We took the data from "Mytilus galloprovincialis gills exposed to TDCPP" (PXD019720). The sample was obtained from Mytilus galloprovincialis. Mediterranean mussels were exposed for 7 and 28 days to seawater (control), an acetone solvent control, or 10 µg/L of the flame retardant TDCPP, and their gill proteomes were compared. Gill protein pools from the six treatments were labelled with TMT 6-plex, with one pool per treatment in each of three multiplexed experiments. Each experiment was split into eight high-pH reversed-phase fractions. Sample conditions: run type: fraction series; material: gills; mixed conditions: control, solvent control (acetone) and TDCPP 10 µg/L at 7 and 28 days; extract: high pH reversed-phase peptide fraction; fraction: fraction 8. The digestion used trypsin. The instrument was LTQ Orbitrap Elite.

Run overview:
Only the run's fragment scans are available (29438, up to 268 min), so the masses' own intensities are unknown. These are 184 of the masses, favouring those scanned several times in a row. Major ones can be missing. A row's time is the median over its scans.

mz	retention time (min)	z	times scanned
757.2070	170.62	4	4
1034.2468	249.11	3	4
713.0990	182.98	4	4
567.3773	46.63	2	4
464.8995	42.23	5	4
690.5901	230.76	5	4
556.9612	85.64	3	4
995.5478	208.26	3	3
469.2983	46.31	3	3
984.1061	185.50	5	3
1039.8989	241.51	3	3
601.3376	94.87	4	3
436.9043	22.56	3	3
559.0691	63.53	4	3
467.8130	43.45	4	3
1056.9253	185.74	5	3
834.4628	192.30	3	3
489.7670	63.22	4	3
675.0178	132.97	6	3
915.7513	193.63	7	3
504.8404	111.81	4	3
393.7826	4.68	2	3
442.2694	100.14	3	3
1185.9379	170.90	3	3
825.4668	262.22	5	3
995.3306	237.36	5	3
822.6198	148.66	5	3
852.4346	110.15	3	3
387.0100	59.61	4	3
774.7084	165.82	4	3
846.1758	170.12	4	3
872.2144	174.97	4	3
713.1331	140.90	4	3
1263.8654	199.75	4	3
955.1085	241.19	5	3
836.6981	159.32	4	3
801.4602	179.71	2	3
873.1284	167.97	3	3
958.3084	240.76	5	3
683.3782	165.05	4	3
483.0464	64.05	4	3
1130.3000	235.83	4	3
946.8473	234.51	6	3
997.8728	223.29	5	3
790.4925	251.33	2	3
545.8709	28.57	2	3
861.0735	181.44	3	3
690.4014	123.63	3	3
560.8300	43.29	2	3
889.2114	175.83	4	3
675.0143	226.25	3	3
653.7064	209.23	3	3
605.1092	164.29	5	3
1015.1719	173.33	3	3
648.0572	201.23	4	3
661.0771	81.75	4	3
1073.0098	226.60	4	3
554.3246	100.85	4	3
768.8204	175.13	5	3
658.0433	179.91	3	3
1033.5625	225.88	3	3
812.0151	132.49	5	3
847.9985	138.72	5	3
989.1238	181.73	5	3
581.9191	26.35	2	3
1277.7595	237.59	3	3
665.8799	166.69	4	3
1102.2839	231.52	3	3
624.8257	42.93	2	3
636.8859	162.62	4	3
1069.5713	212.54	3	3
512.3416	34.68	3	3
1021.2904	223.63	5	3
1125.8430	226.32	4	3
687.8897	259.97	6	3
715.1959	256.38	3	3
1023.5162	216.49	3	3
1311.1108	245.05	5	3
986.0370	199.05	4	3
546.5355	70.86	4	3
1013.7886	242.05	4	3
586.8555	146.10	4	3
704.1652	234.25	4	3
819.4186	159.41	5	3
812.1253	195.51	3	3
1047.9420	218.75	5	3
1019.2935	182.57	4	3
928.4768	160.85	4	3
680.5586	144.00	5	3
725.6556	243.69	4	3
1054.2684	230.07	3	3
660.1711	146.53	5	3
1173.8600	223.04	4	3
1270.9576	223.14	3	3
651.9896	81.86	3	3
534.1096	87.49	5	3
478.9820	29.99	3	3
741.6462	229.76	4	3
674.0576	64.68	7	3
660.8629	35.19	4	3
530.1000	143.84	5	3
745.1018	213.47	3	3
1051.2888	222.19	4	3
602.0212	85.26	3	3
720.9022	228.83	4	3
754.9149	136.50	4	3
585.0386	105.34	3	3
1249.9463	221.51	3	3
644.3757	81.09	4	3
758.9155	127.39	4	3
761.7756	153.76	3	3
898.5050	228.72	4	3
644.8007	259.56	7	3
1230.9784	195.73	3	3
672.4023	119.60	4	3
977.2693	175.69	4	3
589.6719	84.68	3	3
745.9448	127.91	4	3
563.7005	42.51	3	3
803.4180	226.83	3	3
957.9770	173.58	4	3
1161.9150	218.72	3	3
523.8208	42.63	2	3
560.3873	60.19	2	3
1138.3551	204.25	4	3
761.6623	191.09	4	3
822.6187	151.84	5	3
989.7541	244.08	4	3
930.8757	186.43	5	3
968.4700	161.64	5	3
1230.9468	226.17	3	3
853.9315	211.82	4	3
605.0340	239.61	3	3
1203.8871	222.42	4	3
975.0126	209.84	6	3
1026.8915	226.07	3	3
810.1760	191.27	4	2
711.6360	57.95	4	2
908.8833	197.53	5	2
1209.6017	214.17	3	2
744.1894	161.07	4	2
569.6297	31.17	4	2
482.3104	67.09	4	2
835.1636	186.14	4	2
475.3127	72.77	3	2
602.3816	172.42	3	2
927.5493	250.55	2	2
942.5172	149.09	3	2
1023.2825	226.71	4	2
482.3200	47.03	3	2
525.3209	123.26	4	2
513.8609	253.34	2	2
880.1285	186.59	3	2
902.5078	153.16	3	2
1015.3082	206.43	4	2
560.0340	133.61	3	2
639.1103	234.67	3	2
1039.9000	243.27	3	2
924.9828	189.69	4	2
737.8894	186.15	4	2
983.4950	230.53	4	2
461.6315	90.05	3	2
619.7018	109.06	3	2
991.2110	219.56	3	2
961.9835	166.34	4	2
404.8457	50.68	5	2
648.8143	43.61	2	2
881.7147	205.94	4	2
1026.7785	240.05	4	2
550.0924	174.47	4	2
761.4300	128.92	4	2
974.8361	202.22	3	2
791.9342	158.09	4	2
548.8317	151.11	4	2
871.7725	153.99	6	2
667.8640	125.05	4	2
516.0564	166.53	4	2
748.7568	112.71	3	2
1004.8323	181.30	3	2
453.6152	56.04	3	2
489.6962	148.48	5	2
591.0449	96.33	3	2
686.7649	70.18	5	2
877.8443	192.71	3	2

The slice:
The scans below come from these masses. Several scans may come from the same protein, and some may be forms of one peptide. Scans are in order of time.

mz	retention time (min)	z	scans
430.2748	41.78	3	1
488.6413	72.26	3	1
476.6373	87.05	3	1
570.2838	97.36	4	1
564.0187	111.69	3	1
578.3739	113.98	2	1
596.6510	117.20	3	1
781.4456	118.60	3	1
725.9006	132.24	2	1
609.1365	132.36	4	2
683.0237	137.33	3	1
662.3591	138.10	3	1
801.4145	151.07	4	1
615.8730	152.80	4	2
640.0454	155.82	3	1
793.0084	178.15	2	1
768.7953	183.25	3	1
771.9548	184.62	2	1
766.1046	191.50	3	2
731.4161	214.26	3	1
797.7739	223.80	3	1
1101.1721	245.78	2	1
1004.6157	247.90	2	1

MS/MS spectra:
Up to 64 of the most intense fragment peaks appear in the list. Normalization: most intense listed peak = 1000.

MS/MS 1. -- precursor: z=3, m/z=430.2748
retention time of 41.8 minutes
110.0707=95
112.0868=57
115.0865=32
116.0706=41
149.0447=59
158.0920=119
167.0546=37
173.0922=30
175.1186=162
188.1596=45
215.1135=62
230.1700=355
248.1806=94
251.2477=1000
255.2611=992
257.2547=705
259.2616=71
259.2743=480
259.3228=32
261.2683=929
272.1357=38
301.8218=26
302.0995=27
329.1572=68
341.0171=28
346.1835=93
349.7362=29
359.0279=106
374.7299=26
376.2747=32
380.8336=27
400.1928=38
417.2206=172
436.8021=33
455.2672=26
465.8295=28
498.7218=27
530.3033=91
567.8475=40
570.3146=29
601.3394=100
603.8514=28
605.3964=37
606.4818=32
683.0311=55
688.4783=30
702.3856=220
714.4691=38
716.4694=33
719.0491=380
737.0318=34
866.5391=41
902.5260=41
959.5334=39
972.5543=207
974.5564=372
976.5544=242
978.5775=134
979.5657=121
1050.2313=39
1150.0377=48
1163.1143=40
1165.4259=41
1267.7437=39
Match: (tmt)-K(tmt)TALAGGGR, 90%
From: Centrin-1 (MGAL_10B060771, A0A8B6BX68)
Identified fragments: immonium R-NH3 at 112.0868 | y1-NH3 at 158.0920 | y1 at 175.1186 | y2-NH3 at 215.1135 | whole tag at 230.1700 | y3-NH3 at 272.1357 | y4-NH3 at 329.1572 | y4 at 346.1835 | y5-NH3 at 400.1928 | y5 at 417.2206 | b4²⁺ at 436.8021 | y6 at 530.3033 | y7 at 601.3394 | b2 at 688.4783 | y8 at 702.3856

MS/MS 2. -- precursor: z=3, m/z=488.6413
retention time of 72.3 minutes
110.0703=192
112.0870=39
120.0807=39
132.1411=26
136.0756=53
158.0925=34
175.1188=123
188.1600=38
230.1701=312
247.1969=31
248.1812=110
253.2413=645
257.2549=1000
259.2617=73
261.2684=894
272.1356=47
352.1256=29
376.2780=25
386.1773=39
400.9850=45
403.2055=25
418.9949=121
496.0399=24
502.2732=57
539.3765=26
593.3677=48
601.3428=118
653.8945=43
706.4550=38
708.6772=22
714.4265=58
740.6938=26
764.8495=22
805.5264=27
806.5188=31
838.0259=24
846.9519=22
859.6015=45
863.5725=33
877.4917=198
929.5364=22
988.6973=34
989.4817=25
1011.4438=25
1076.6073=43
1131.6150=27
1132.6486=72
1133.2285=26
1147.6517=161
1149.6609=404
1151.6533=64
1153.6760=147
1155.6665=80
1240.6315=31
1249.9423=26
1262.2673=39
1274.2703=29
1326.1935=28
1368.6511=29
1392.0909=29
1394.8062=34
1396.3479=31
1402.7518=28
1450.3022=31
Match: (tmt)-K(tmt)YLVVNNR, 90%
From: Uncharacterized protein (MGAL_10B068679, A0A8B6CG35)
Identified fragments: immonium R-NH3 at 112.0870 | immonium Y at 136.0756 | y1-NH3 at 158.0925 | y1 at 175.1188 | whole tag at 230.1701 | y2-NH3 at 272.1356 | y3-NH3 at 386.1773 | y3 at 403.2055 | y4 at 502.2732 | y5 at 601.3428 | y6 at 714.4265 | b3 at 863.5725 | y7 at 877.4917

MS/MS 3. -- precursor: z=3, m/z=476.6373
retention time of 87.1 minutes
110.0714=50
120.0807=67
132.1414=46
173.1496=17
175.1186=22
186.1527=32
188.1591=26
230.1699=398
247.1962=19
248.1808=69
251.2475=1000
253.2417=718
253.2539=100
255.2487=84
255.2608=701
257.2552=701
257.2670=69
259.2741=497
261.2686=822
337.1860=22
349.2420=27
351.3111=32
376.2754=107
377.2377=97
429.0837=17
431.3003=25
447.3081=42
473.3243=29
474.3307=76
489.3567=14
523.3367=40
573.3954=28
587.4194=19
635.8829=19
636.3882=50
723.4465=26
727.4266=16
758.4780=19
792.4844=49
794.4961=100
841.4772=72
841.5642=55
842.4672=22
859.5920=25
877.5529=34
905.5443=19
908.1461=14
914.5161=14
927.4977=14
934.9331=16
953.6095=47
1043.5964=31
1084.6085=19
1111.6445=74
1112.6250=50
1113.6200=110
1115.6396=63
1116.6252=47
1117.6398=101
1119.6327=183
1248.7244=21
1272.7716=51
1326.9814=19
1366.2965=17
Match: (tmt)-K(tmt)GGGFFK(tmt), 90%
From: MICOS complex subunit MIC60 (MGAL_10B032260, A0A8B6F587)
Identified fragments: immonium F at 120.0807 | y1 at 376.2754 | y2 at 523.3367 | b1 at 587.4194 | y4 at 727.4266 | b4 at 758.4780 | y6 at 841.4772 | a5 at 877.5529 | b5 at 905.5443

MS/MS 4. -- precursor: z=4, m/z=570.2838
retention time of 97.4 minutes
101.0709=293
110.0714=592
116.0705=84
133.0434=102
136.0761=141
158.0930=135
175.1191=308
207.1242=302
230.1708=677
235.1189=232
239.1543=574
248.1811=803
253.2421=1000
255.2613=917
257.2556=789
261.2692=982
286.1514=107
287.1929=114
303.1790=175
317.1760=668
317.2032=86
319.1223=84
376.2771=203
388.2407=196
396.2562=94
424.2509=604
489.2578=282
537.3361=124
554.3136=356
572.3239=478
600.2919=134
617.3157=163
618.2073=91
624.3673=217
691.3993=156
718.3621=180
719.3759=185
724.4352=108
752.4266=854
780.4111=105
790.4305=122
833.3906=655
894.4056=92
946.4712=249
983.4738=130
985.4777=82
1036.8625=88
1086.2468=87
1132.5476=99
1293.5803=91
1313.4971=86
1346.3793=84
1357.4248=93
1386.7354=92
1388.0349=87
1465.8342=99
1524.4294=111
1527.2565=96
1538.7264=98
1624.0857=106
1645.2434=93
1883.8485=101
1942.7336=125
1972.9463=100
Match: (tmt)-GHLSQPHC(cam)WIDTQWQR, 99%
From: Uncharacterized protein (MGAL_10B091031, A0A8B6BW23)
Identified fragments: immonium Q at 101.0709 | immonium H at 110.0714 | immonium C(cam) at 133.0434 | y1-NH3 at 158.0930 | y1 at 175.1191 | whole tag at 230.1708 | y2-NH3 at 286.1514 | b1 at 287.1929 | y2 at 303.1790 | a2 at 396.2562 | b2 at 424.2509 | y3 at 489.2578 | b3 at 537.3361 | y4-NH3 at 600.2919 | y4 at 617.3157 | b4 at 624.3673 | y5 at 718.3621 | a5 at 724.4352 | b5 at 752.4266 | y6 at 833.3906 | y7 at 946.4712 | y8 at 1132.5476

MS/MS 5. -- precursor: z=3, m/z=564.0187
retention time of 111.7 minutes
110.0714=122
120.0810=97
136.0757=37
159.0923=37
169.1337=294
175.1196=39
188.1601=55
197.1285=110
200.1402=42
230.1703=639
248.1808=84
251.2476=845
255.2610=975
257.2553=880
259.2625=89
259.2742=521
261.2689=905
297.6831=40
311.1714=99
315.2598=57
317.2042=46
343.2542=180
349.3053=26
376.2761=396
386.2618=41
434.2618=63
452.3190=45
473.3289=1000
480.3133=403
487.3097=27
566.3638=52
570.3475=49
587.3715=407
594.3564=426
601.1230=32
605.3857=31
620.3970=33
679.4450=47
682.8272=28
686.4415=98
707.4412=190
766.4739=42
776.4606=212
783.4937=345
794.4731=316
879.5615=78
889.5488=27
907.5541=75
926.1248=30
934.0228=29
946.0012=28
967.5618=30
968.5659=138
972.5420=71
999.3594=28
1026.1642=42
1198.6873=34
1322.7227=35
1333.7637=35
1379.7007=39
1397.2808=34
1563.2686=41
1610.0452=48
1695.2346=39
Match: (tmt)-LHNISLPVNPK(tmt), 99%
From: Argininosuccinate synthase (MGAL_10B048083, A0A8B6HSX4)
Identified fragments: immonium H at 110.0714 | internal PV-CO at 169.1337 | internal PV at 197.1285 | whole tag at 230.1703 | b3²⁺ at 297.6831 | internal PVN at 311.1714 | a1 at 315.2598 | b1 at 343.2542 | y1 at 376.2761 | a2 at 452.3190 | y2 at 473.3289 | b2 at 480.3133 | a3 at 566.3638 | y3-NH3 at 570.3475 | y3 at 587.3715 | b3 at 594.3564 | a4 at 679.4450 | y4 at 686.4415 | b4 at 707.4412 | y5-NH3 at 766.4739 | b5-H2O at 776.4606 | y5 at 783.4937 | b5 at 794.4731 | a6 at 879.5615 | b6-H2O at 889.5488 | b6 at 907.5541

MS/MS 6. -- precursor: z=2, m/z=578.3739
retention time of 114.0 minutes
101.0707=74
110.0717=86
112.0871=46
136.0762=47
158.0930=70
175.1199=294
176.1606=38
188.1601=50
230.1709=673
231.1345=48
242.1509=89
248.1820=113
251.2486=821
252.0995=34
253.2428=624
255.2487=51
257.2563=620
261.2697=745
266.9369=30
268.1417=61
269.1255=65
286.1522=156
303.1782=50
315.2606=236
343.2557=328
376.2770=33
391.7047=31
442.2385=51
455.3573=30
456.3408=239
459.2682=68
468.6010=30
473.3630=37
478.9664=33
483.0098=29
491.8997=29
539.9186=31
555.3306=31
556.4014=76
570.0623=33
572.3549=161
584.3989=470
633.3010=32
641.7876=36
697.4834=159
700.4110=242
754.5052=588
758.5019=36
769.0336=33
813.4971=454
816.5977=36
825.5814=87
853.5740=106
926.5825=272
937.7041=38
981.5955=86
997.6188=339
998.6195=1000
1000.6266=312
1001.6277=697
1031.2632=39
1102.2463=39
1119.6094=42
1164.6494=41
Match: (tmt)-IIQLGVQR, 99%
From: 6-phosphofructokinase (MGAL_10B043406, A0A8B6H991)
Identified fragments: immonium Q at 101.0707 | immonium R-NH3 at 112.0871 | y1-NH3 at 158.0930 | y1 at 175.1199 | whole tag at 230.1709 | y2-NH3 at 286.1522 | y2 at 303.1782 | a1 at 315.2606 | b1 at 343.2557 | y4-NH3 at 442.2385 | b2 at 456.3408 | y4 at 459.2682 | y5-NH3 at 555.3306 | a3 at 556.4014 | y5 at 572.3549 | b3 at 584.3989 | b4 at 697.4834 | y6 at 700.4110 | b5 at 754.5052 | y7 at 813.4971 | a6 at 825.5814 | b6 at 853.5740

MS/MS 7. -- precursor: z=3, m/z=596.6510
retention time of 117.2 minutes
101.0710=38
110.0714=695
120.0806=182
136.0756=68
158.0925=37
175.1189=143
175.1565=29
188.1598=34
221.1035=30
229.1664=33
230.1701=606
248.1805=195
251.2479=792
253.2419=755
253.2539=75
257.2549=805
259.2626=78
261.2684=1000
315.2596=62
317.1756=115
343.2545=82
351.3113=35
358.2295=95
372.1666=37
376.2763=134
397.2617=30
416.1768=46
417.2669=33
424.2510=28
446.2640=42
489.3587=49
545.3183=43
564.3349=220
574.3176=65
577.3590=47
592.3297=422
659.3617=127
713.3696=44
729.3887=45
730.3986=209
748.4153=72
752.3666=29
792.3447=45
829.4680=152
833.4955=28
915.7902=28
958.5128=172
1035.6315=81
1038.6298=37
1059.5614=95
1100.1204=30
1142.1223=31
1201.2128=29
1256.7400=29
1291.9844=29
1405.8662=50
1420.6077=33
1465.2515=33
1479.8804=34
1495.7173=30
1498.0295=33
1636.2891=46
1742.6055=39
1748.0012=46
Match: (tmt)-QSFHTEVANWIAR, 99%
From: MICOS complex subunit MIC60 (MGAL_10B032260, A0A8B6F587)
Identified fragments: immonium Q at 101.0710 | immonium H at 110.0714 | immonium F at 120.0806 | y1-NH3 at 158.0925 | y1 at 175.1189 | whole tag at 230.1701 | b1 at 358.2295 | internal SFH at 372.1666 | a2 at 417.2669 | y4 at 545.3183 | a3 at 564.3349 | b3-H2O at 574.3176 | b3 at 592.3297 | y5 at 659.3617 | y6-NH3 at 713.3696 | b4 at 729.3887 | y6 at 730.3986 | y7 at 829.4680 | y8 at 958.5128 | y9 at 1059.5614

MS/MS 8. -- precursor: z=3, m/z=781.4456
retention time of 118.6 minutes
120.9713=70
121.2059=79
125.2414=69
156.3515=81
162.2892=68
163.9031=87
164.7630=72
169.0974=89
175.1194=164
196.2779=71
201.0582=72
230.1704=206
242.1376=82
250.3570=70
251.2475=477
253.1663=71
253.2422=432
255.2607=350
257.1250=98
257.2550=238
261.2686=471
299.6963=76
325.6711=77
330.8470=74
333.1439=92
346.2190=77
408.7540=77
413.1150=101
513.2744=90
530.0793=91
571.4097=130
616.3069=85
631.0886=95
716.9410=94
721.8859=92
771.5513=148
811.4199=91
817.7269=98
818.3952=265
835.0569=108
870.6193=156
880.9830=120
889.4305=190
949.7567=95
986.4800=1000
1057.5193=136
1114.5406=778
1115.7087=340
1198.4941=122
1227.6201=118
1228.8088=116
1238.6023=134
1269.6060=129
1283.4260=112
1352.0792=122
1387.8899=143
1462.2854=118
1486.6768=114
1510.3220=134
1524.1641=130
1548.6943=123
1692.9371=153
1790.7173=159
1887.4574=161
Match: (tmt)-K(tmt)LAVMNIGAPAC(cam)GANAAVR, 99%
From: 6-phosphofructokinase (MGAL_10B043406, A0A8B6H991)
Identified fragments: y1 at 175.1194 | whole tag at 230.1704 | internal ANA at 257.1250 | y5-NH3 at 513.2744 | b3 at 771.5513 | y8 at 818.3952 | b4 at 870.6193 | y9 at 889.4305 | y10 at 986.4800 | y11 at 1057.5193 | y12 at 1114.5406 | b6 at 1115.7087 | y13 at 1227.6201 | b7 at 1228.8088

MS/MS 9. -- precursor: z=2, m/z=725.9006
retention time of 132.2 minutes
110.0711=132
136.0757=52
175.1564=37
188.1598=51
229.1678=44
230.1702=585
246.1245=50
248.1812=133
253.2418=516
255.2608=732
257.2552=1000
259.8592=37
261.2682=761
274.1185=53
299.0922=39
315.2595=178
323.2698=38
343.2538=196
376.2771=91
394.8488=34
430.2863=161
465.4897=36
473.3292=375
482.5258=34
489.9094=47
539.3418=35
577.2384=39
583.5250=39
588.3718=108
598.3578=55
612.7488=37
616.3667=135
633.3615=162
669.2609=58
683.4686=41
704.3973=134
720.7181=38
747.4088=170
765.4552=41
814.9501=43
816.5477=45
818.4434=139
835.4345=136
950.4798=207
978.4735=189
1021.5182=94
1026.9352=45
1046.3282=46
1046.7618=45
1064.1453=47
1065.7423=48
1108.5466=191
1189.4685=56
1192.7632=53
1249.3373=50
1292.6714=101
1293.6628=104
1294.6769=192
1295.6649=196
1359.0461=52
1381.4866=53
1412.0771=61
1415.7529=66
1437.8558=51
Match: (tmt)-ISWMAC(cam)PK(tmt), 99%
From: H-type lectin domain-containing protein (MGAL_10B047579, A0A8B6G3S5)
Identified fragments: whole tag at 230.1702 | a1 at 315.2595 | b1 at 343.2538 | y1 at 376.2771 | b2 at 430.2863 | y2 at 473.3292 | a3 at 588.3718 | b3-H2O at 598.3578 | b3 at 616.3667 | y3 at 633.3615 | y4 at 704.3973 | b4 at 747.4088 | b5 at 818.4434 | y5 at 835.4345 | a6 at 950.4798 | b6 at 978.4735 | y6 at 1021.5182 | y7 at 1108.5466

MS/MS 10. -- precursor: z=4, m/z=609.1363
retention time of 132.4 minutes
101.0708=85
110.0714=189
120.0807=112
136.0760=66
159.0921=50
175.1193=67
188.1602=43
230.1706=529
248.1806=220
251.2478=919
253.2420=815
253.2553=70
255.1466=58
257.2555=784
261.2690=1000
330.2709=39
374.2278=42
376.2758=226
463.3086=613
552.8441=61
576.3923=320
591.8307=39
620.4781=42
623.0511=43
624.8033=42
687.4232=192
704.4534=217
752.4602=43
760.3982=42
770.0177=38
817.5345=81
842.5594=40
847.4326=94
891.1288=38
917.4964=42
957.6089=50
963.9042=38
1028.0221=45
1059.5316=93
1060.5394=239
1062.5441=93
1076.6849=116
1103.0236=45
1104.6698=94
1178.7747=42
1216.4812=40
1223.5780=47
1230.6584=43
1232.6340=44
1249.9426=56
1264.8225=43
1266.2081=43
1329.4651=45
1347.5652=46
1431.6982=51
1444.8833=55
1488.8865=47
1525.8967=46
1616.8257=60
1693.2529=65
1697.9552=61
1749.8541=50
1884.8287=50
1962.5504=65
Match: (tmt)-K(tmt)FPK(tmt)EDALLQLSK(tmt), 99%
From: Ceramide synthetase (MGAL_10B033596, A0A8B6CPJ0)
Identified fragments: immonium Q at 101.0708 | immonium F at 120.0807 | whole tag at 230.1706 | y1 at 376.2758 | y2 at 463.3086 | y3 at 576.3923 | y4-NH3 at 687.4232 | y4 at 704.4534 | b7²⁺ at 752.4602 | y5 at 817.5345

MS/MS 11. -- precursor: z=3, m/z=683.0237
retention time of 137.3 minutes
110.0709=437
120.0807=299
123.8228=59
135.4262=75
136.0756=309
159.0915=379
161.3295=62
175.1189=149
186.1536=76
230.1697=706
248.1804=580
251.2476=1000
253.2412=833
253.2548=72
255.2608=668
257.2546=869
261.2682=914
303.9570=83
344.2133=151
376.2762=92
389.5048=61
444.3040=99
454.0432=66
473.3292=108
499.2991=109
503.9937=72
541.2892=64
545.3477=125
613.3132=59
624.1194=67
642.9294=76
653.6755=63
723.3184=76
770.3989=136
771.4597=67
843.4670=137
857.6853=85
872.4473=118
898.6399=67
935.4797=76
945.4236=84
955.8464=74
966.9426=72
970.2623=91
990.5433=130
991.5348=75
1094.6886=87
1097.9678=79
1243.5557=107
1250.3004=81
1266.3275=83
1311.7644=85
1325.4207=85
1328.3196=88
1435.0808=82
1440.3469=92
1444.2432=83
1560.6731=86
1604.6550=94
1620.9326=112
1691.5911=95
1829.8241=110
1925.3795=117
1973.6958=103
Match: (tmt)-NPNSQTWFGSTVPLNR, 90%
From: Uncharacterized protein (MGAL_10B091031, A0A8B6BW23)
Identified fragments: immonium F at 120.0807 | immonium W at 159.0915 | y1 at 175.1189 | whole tag at 230.1697 | b1 at 344.2133 | y4 at 499.2991 | b5 at 770.3989 | y8 at 843.4670 | y9 at 990.5433

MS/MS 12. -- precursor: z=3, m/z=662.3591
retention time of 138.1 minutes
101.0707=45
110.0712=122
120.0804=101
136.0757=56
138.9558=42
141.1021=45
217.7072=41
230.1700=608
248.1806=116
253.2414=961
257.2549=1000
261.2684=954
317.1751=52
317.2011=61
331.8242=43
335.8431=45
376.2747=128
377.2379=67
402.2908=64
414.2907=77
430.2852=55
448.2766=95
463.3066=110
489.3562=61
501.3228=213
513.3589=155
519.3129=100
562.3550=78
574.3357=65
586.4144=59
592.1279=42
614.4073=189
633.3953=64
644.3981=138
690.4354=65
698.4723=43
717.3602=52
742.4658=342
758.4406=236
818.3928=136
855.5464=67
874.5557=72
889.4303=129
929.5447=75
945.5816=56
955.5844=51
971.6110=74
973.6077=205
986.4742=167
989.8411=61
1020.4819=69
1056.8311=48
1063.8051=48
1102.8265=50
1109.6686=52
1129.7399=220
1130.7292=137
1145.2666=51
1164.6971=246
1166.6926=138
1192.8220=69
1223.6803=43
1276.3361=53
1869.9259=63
Against scan 8, this peptide measures about 357.26 Da lighter. Shared peaks include that scan's y8, y9 and y10. Shifted by that mass: scan 8's b3 to 414.2907 (b2 here), b4 to 513.3589 (b3 here), b6 to 758.4406 (b5 here).
Match: (tmt)-LAVMNIGAPAC(cam)GANAAVR, 90%
From: 6-phosphofructokinase (MGAL_10B043406, A0A8B6H991)
Identified fragments: whole tag at 230.1700 | b2 at 414.2907 | b3 at 513.3589 | b4 at 644.3981 | b5 at 758.4406 | y8 at 818.3928 | y9 at 889.4303 | y10 at 986.4742

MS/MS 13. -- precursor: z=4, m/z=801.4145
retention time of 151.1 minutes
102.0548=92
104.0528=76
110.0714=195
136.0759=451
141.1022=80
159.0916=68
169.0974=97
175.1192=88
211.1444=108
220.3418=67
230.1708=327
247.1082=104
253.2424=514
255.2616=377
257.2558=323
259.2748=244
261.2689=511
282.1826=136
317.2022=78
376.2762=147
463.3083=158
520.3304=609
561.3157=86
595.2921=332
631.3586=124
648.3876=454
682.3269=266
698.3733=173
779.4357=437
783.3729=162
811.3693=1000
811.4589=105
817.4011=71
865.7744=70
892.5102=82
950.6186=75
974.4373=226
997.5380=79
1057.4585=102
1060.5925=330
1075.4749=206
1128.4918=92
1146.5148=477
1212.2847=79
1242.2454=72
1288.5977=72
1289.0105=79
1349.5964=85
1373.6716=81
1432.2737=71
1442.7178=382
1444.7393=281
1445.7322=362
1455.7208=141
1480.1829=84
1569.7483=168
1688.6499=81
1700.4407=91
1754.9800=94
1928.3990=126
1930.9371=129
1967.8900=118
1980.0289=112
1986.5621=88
Match: (tmt)-SYDSEYTAPLVNHHIWPALMQGSK(tmt), 99%
From: Mitochondria-eating protein (MGAL_10B062351, A0A8B6E895)
Identified fragments: immonium E at 102.0548 | immonium M at 104.0528 | immonium H at 110.0714 | immonium Y at 136.0759 | internal AP-CO at 141.1022 | immonium W at 159.0916 | internal AP at 169.0974 | internal PL at 211.1444 | whole tag at 230.1708 | internal APL at 282.1826 | b1 at 317.2022 | y1 at 376.2762 | y2 at 463.3083 | y3 at 520.3304 | internal PLVNH at 561.3157 | b3 at 595.2921 | y4-NH3 at 631.3586 | y4 at 648.3876 | b4 at 682.3269 | internal PLVNHH at 698.3733 | y5 at 779.4357 | a5 at 783.3729 | b5 at 811.3693 | y6 at 892.5102 | b6 at 974.4373 | b7-H2O at 1057.4585 | y8 at 1060.5925 | b7 at 1075.4749 | b8-H2O at 1128.4918 | b8 at 1146.5148 | b11 at 1455.7208 | b12 at 1569.7483

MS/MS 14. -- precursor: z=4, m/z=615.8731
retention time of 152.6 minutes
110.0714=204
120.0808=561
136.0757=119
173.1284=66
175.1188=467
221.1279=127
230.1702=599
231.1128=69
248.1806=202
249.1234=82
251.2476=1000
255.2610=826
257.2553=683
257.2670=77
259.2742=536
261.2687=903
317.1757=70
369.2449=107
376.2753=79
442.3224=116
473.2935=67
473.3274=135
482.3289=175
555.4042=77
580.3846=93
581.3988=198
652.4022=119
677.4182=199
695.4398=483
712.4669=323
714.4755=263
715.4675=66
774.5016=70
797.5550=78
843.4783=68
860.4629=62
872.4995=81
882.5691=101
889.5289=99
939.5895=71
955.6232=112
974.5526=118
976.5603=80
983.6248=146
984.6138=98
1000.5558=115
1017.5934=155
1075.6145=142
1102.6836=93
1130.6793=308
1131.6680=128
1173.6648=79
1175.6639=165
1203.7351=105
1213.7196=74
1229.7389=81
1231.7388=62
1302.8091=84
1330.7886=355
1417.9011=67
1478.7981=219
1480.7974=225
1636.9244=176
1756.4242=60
Match: (tmt)-RLVNIGTFTVLQDK(tmt)LER, 99%
From: Mitochondria-eating protein (MGAL_10B062351, A0A8B6E895)
Identified fragments: immonium F at 120.0808 | y1 at 175.1188 | whole tag at 230.1702 | b2-NH3 at 482.3289 | b3-NH3 at 581.3988 | b4-NH3 at 695.4398 | b4 at 712.4669 | y4 at 774.5016 | y5-NH3 at 872.4995 | b6 at 882.5691 | y5 at 889.5289 | a7 at 955.6232 | b7 at 983.6248 | y6-NH3 at 1000.5558 | y6 at 1017.5934 | b8 at 1130.6793 | a9 at 1203.7351 | b9-H2O at 1213.7196 | y8 at 1229.7389 | b9 at 1231.7388 | a10 at 1302.8091 | b10 at 1330.7886

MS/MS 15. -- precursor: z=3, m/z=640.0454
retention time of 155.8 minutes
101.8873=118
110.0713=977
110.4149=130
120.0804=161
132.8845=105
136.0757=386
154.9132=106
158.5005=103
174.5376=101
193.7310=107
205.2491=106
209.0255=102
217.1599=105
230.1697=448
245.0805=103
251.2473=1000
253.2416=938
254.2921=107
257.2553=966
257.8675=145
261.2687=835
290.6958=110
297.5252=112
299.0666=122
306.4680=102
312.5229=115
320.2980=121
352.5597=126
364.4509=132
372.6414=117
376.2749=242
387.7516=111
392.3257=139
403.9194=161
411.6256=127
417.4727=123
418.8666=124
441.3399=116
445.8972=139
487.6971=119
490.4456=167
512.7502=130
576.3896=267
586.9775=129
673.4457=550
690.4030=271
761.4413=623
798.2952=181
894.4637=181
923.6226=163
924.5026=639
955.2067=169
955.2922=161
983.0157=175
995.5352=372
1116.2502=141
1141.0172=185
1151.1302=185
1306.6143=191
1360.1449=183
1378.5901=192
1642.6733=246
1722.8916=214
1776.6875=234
Match: (tmt)-FELAAYALHPSIK(tmt), 99%
From: Argininosuccinate synthase (MGAL_10B048083, A0A8B6HSX4)
Identified fragments: immonium H at 110.0713 | immonium F at 120.0804 | immonium Y at 136.0757 | whole tag at 230.1697 | y1 at 376.2749 | y3 at 576.3896 | y4 at 673.4457 | b4 at 690.4030 | b5 at 761.4413 | b6 at 924.5026 | b7 at 995.5352

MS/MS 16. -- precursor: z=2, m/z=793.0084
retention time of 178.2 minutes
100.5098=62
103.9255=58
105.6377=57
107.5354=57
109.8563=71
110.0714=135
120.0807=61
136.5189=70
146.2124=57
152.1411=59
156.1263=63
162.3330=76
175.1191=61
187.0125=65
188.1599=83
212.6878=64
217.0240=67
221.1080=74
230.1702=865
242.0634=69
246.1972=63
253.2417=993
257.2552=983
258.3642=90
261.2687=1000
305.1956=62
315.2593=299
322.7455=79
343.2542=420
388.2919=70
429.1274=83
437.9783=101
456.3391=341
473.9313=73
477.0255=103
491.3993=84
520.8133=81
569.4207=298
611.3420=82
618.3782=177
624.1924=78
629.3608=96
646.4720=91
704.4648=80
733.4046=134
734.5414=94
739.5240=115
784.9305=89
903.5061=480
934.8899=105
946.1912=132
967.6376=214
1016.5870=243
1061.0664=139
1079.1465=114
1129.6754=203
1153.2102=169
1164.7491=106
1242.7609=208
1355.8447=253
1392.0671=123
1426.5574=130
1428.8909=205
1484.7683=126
Match: (tmt)-ILLLGLDNAGK(tmt), 99%
From: ADP-ribosylation factor-like protein 3 (MGAL_10B044394, A0A8B6ELF4)
Identified fragments: whole tag at 230.1702 | a1 at 315.2593 | b1 at 343.2542 | b2 at 456.3391 | b3 at 569.4207 | y4 at 618.3782 | y5 at 733.4046 | b5 at 739.5240 | y7 at 903.5061 | b7 at 967.6376 | y8 at 1016.5870 | y9 at 1129.6754 | y10 at 1242.7609

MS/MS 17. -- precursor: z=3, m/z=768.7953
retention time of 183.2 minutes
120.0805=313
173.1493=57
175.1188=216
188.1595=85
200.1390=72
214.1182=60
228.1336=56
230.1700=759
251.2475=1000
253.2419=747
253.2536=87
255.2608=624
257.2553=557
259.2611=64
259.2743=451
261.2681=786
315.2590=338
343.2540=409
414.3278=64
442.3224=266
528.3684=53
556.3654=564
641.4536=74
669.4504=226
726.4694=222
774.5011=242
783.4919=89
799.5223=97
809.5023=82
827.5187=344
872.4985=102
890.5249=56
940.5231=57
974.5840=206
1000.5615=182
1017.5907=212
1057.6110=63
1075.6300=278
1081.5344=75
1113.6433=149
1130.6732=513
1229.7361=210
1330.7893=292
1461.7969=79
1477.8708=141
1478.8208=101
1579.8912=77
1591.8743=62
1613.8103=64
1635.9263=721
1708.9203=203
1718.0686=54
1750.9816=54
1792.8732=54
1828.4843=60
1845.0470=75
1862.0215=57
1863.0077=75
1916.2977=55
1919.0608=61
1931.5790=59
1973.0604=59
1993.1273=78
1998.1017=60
Compared with scan 14, the neutral mass is about 156.10 Da lighter. Shared peaks include scan 14's y1, y4, y6 and y8. Shifted by that mass: scan 14's b4 to 556.3654 (b3 here), b6 to 726.4694 (b5 here), b7 to 827.5187 (b6 here), b8 to 974.5840 (b7 here), b9 to 1075.6300 (b8 here).
Match: (tmt)-LVNIGTFTVLQDK(tmt)LER, 99%
From: Mitochondria-eating protein (MGAL_10B062351, A0A8B6E895)
Identified fragments: immonium F at 120.0805 | y1 at 175.1188 | internal NI-CO at 200.1390 | internal VN at 214.1182 | internal NI at 228.1336 | whole tag at 230.1700 | a1 at 315.2590 | b1 at 343.2540 | a2 at 414.3278 | b2 at 442.3224 | a3 at 528.3684 | b3 at 556.3654 | a4 at 641.4536 | b4 at 669.4504 | b5 at 726.4694 | y4 at 774.5011 | a6 at 799.5223 | b6-H2O at 809.5023 | b6 at 827.5187 | y5-NH3 at 872.4985 | b7 at 974.5840 | y6-NH3 at 1000.5615 | y6 at 1017.5907 | b8 at 1075.6300 | y7-NH3 at 1113.6433 | y7 at 1130.6732 | y8 at 1229.7361 | y9 at 1330.7893 | y12 at 1635.9263 | y14-H2O at 1845.0470

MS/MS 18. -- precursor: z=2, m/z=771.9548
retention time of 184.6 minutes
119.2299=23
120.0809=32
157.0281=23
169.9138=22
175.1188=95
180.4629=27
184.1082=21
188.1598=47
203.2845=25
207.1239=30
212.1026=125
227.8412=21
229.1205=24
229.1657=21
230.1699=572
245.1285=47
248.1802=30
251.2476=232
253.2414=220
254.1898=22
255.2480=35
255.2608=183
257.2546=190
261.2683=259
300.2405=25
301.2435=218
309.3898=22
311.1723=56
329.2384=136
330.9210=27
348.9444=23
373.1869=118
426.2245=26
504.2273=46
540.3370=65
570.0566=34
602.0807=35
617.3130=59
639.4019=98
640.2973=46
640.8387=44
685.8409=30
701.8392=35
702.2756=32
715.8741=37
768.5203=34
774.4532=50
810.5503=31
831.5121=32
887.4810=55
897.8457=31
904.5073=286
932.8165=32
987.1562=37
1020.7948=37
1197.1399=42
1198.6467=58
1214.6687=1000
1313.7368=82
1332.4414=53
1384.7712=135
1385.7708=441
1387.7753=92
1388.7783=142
Match: (tmt)-VPNVPFQMLLR, 25%
From: Pyruvate carboxylase (MGAL_10B041924, A0A8B6G4G5), if the peptide is right
Identified fragments: immonium F at 120.0809 | y1 at 175.1188 | whole tag at 230.1699 | a1 at 301.2435 | internal PNV at 311.1723 | b1 at 329.2384 | internal PFQ at 373.1869 | internal PFQM at 504.2273 | b3 at 540.3370 | internal PFQML at 617.3130 | b4 at 639.4019 | y7-NH3 at 887.4810 | y7 at 904.5073 | y10 at 1214.6687

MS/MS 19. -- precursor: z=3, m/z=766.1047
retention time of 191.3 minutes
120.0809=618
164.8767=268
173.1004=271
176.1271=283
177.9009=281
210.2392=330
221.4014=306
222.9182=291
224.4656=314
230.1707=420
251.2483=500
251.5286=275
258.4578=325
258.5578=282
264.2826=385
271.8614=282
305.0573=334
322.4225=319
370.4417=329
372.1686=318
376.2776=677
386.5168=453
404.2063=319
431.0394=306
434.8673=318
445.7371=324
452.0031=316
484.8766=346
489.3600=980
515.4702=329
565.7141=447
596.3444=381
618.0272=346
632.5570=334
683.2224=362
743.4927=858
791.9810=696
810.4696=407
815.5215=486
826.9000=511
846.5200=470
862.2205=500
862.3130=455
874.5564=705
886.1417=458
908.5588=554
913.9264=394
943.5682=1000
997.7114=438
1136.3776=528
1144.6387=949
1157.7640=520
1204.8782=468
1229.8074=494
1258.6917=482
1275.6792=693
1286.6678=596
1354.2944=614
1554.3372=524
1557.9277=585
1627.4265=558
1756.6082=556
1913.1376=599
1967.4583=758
Match: (tmt)-LLSVTAESGGMFGGASIIK(tmt), 90%
From: Mitochondria-eating protein (MGAL_10B062351, A0A8B6E895)
Identified fragments: immonium F at 120.0809 | whole tag at 230.1707 | y1 at 376.2776 | y2 at 489.3600 | y10-H2O²⁺ at 596.3444 | b5 at 743.4927 | y7 at 874.5564 | b7 at 943.5682 | b10 at 1144.6387 | b11 at 1275.6792

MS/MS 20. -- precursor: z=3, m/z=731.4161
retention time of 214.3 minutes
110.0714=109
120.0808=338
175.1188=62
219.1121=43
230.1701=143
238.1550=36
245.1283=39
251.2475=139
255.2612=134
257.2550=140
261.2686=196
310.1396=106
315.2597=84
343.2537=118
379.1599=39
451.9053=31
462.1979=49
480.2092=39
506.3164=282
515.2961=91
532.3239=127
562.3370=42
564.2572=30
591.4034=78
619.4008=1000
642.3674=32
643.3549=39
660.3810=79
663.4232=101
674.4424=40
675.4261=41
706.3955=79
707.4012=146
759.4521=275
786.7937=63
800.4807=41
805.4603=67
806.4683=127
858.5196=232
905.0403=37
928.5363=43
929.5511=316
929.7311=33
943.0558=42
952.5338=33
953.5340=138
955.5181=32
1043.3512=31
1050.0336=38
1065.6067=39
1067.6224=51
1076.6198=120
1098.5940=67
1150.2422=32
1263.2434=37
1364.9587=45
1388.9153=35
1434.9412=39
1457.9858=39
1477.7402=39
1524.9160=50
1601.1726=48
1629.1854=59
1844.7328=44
Match: (tmt)-IYLPPDSTFAVVQPFIR, 99%
From: Mitochondria-eating protein (MGAL_10B062351, A0A8B6E895)
Identified fragments: immonium F at 120.0808 | y1 at 175.1188 | internal FA at 219.1121 | whole tag at 230.1701 | internal PF at 245.1283 | internal PPD at 310.1396 | a1 at 315.2597 | b1 at 343.2537 | b2 at 506.3164 | y4-NH3 at 515.2961 | y4 at 532.3239 | a3 at 591.4034 | b3 at 619.4008 | y5-NH3 at 643.3549 | y5 at 660.3810 | y6 at 759.4521 | y7 at 858.5196 | b6 at 928.5363 | y8 at 929.5511 | y9 at 1076.6198 | b8-H2O at 1098.5940

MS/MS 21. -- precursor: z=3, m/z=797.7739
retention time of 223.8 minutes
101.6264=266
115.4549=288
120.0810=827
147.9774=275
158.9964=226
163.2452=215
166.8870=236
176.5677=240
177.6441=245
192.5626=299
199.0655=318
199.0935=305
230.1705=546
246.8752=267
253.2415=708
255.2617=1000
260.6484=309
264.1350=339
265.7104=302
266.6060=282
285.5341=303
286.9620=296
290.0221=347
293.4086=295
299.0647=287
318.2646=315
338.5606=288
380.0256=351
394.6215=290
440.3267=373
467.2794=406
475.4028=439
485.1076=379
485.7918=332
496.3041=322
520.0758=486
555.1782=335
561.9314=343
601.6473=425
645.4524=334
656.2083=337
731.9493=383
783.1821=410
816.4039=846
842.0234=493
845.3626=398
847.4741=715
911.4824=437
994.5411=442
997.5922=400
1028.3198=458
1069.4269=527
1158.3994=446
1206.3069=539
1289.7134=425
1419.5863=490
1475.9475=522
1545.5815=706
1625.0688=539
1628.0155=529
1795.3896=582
Match: (tmt)-ILFDEFLQAIRPPMSQTR, 60%
From: EF-hand domain-containing protein (MGAL_10B024409, A0A8B6CN84), if the peptide is right
Identified fragments: immonium F at 120.0810 | whole tag at 230.1705 | y7 at 816.4039 | b5 at 847.4741 | b6 at 994.5411 | b9-NH3 at 1289.7134

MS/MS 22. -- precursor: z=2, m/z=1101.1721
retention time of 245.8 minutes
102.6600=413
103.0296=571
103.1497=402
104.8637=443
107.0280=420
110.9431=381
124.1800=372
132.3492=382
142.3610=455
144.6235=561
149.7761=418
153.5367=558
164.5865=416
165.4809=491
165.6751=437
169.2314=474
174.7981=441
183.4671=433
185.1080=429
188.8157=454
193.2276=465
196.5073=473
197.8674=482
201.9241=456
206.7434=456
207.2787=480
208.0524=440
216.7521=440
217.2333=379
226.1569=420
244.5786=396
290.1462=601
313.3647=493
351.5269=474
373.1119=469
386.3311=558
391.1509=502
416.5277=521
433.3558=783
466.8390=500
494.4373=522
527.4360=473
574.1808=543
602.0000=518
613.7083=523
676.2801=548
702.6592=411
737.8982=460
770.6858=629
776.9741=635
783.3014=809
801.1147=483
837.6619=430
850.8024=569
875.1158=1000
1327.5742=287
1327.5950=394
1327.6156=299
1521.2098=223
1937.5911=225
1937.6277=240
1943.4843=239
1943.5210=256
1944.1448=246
Match: unknown

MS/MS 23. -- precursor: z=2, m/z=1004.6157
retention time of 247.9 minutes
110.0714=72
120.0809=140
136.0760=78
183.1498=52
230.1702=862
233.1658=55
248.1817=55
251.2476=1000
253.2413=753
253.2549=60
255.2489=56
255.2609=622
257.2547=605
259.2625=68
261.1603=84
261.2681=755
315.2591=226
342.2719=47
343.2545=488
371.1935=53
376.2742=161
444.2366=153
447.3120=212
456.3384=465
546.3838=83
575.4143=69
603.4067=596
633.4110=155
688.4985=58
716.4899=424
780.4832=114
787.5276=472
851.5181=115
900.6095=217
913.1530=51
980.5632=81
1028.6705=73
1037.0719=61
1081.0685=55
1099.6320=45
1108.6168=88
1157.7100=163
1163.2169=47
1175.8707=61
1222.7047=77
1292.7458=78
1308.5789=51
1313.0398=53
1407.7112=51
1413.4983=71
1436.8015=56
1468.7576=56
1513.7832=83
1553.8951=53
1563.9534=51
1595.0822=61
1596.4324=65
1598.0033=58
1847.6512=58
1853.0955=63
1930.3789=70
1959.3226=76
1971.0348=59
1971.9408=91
Match: (tmt)-IIFLALQEAFSVAK(tmt), 99%
From: Mitochondria-eating protein (MGAL_10B062351, A0A8B6E895)
Identified fragments: immonium F at 120.0809 | whole tag at 230.1702 | a1 at 315.2591 | b1 at 343.2545 | internal LQE at 371.1935 | y1 at 376.2742 | y2 at 447.3120 | b2 at 456.3384 | y3 at 546.3838 | a3 at 575.4143 | b3 at 603.4067 | y4 at 633.4110 | a4 at 688.4985 | b4 at 716.4899 | y5 at 780.4832 | b5 at 787.5276 | y6 at 851.5181 | b6 at 900.6095 | y7 at 980.5632 | b7 at 1028.6705 | y8 at 1108.6168 | b8 at 1157.7100 | y10 at 1292.7458

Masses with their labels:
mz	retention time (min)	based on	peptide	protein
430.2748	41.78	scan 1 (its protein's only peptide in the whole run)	(tmt)-K(tmt)TALAGGGR	Centrin-1 (A0A8B6BX68) (rests on one peptide)
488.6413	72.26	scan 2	(tmt)-K(tmt)YLVVNNR	Uncharacterized protein (A0A8B6CG35)
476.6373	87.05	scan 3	(tmt)-K(tmt)GGGFFK(tmt)	MICOS complex subunit MIC60 (A0A8B6F587)
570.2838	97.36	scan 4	(tmt)-GHLSQPHC(cam)WIDTQWQR	Uncharacterized protein (A0A8B6BW23)
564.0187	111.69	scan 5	(tmt)-LHNISLPVNPK(tmt)	Argininosuccinate synthase (A0A8B6HSX4)
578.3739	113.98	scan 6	(tmt)-IIQLGVQR	6-phosphofructokinase (A0A8B6H991)
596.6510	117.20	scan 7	(tmt)-QSFHTEVANWIAR	MICOS complex subunit MIC60 (A0A8B6F587)
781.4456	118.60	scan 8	(tmt)-K(tmt)LAVMNIGAPAC(cam)GANAAVR	6-phosphofructokinase (A0A8B6H991)
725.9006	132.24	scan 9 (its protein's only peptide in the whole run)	(tmt)-ISWMAC(cam)PK(tmt)	H-type lectin domain-containing protein (A0A8B6G3S5) (rests on one peptide)
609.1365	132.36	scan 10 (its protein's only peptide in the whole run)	(tmt)-K(tmt)FPK(tmt)EDALLQLSK(tmt)	Ceramide synthetase (A0A8B6CPJ0) (rests on one peptide)
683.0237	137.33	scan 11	(tmt)-NPNSQTWFGSTVPLNR	Uncharacterized protein (A0A8B6BW23)
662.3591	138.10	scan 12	(tmt)-LAVMNIGAPAC(cam)GANAAVR	6-phosphofructokinase (A0A8B6H991)
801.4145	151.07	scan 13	(tmt)-SYDSEYTAPLVNHHIWPALMQGSK(tmt)	Mitochondria-eating protein (A0A8B6E895)
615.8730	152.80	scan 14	(tmt)-RLVNIGTFTVLQDK(tmt)LER	Mitochondria-eating protein (A0A8B6E895)
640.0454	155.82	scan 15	(tmt)-FELAAYALHPSIK(tmt)	Argininosuccinate synthase (A0A8B6HSX4)
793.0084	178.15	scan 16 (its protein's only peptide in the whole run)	(tmt)-ILLLGLDNAGK(tmt)	ADP-ribosylation factor-like protein 3 (A0A8B6ELF4) (rests on one peptide)
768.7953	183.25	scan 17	(tmt)-LVNIGTFTVLQDK(tmt)LER	Mitochondria-eating protein (A0A8B6E895)
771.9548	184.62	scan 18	(tmt)-VPNVPFQMLLR (only a guess)	Pyruvate carboxylase (A0A8B6G4G5), if the peptide is right
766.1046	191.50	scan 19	(tmt)-LLSVTAESGGMFGGASIIK(tmt)	Mitochondria-eating protein (A0A8B6E895)
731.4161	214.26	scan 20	(tmt)-IYLPPDSTFAVVQPFIR	Mitochondria-eating protein (A0A8B6E895)
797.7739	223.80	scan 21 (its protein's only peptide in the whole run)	(tmt)-ILFDEFLQAIRPPMSQTR (uncertain)	EF-hand domain-containing protein (A0A8B6CN84), if the peptide is right (rests on one peptide)
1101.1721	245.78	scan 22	no label	-
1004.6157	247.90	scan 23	(tmt)-IIFLALQEAFSVAK(tmt)	Mitochondria-eating protein (A0A8B6E895)

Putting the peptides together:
- Scans 3 and 7: 2 peptides of MICOS complex subunit MIC60 (MGAL_10B032260, A0A8B6F587). These scans cover residues 51-57 and 488-500 of its 715 residues.
- Scans 4 and 11: 2 peptides of Uncharacterized protein (MGAL_10B091031, A0A8B6BW23). These scans cover residues 68-83 and 155-170 of its 247 residues.
- Scans 5 and 15: 2 peptides of Argininosuccinate synthase (MGAL_10B048083, A0A8B6HSX4). These scans cover residues 129-141 and 167-177 of its 412 residues.
- Scans 6, 8 and 12: 3 peptides of 6-phosphofructokinase (MGAL_10B043406, A0A8B6H991). These scans cover residues 95-113 and 317-324 of its 436 residues.
- Scans 13, 14, 17, 19, 20 and 23: 6 peptides of Mitochondria-eating protein (MGAL_10B062351, A0A8B6E895). These scans cover residues 7-23, 57-75, 353-366, 424-440 and 475-498 of its 810 residues.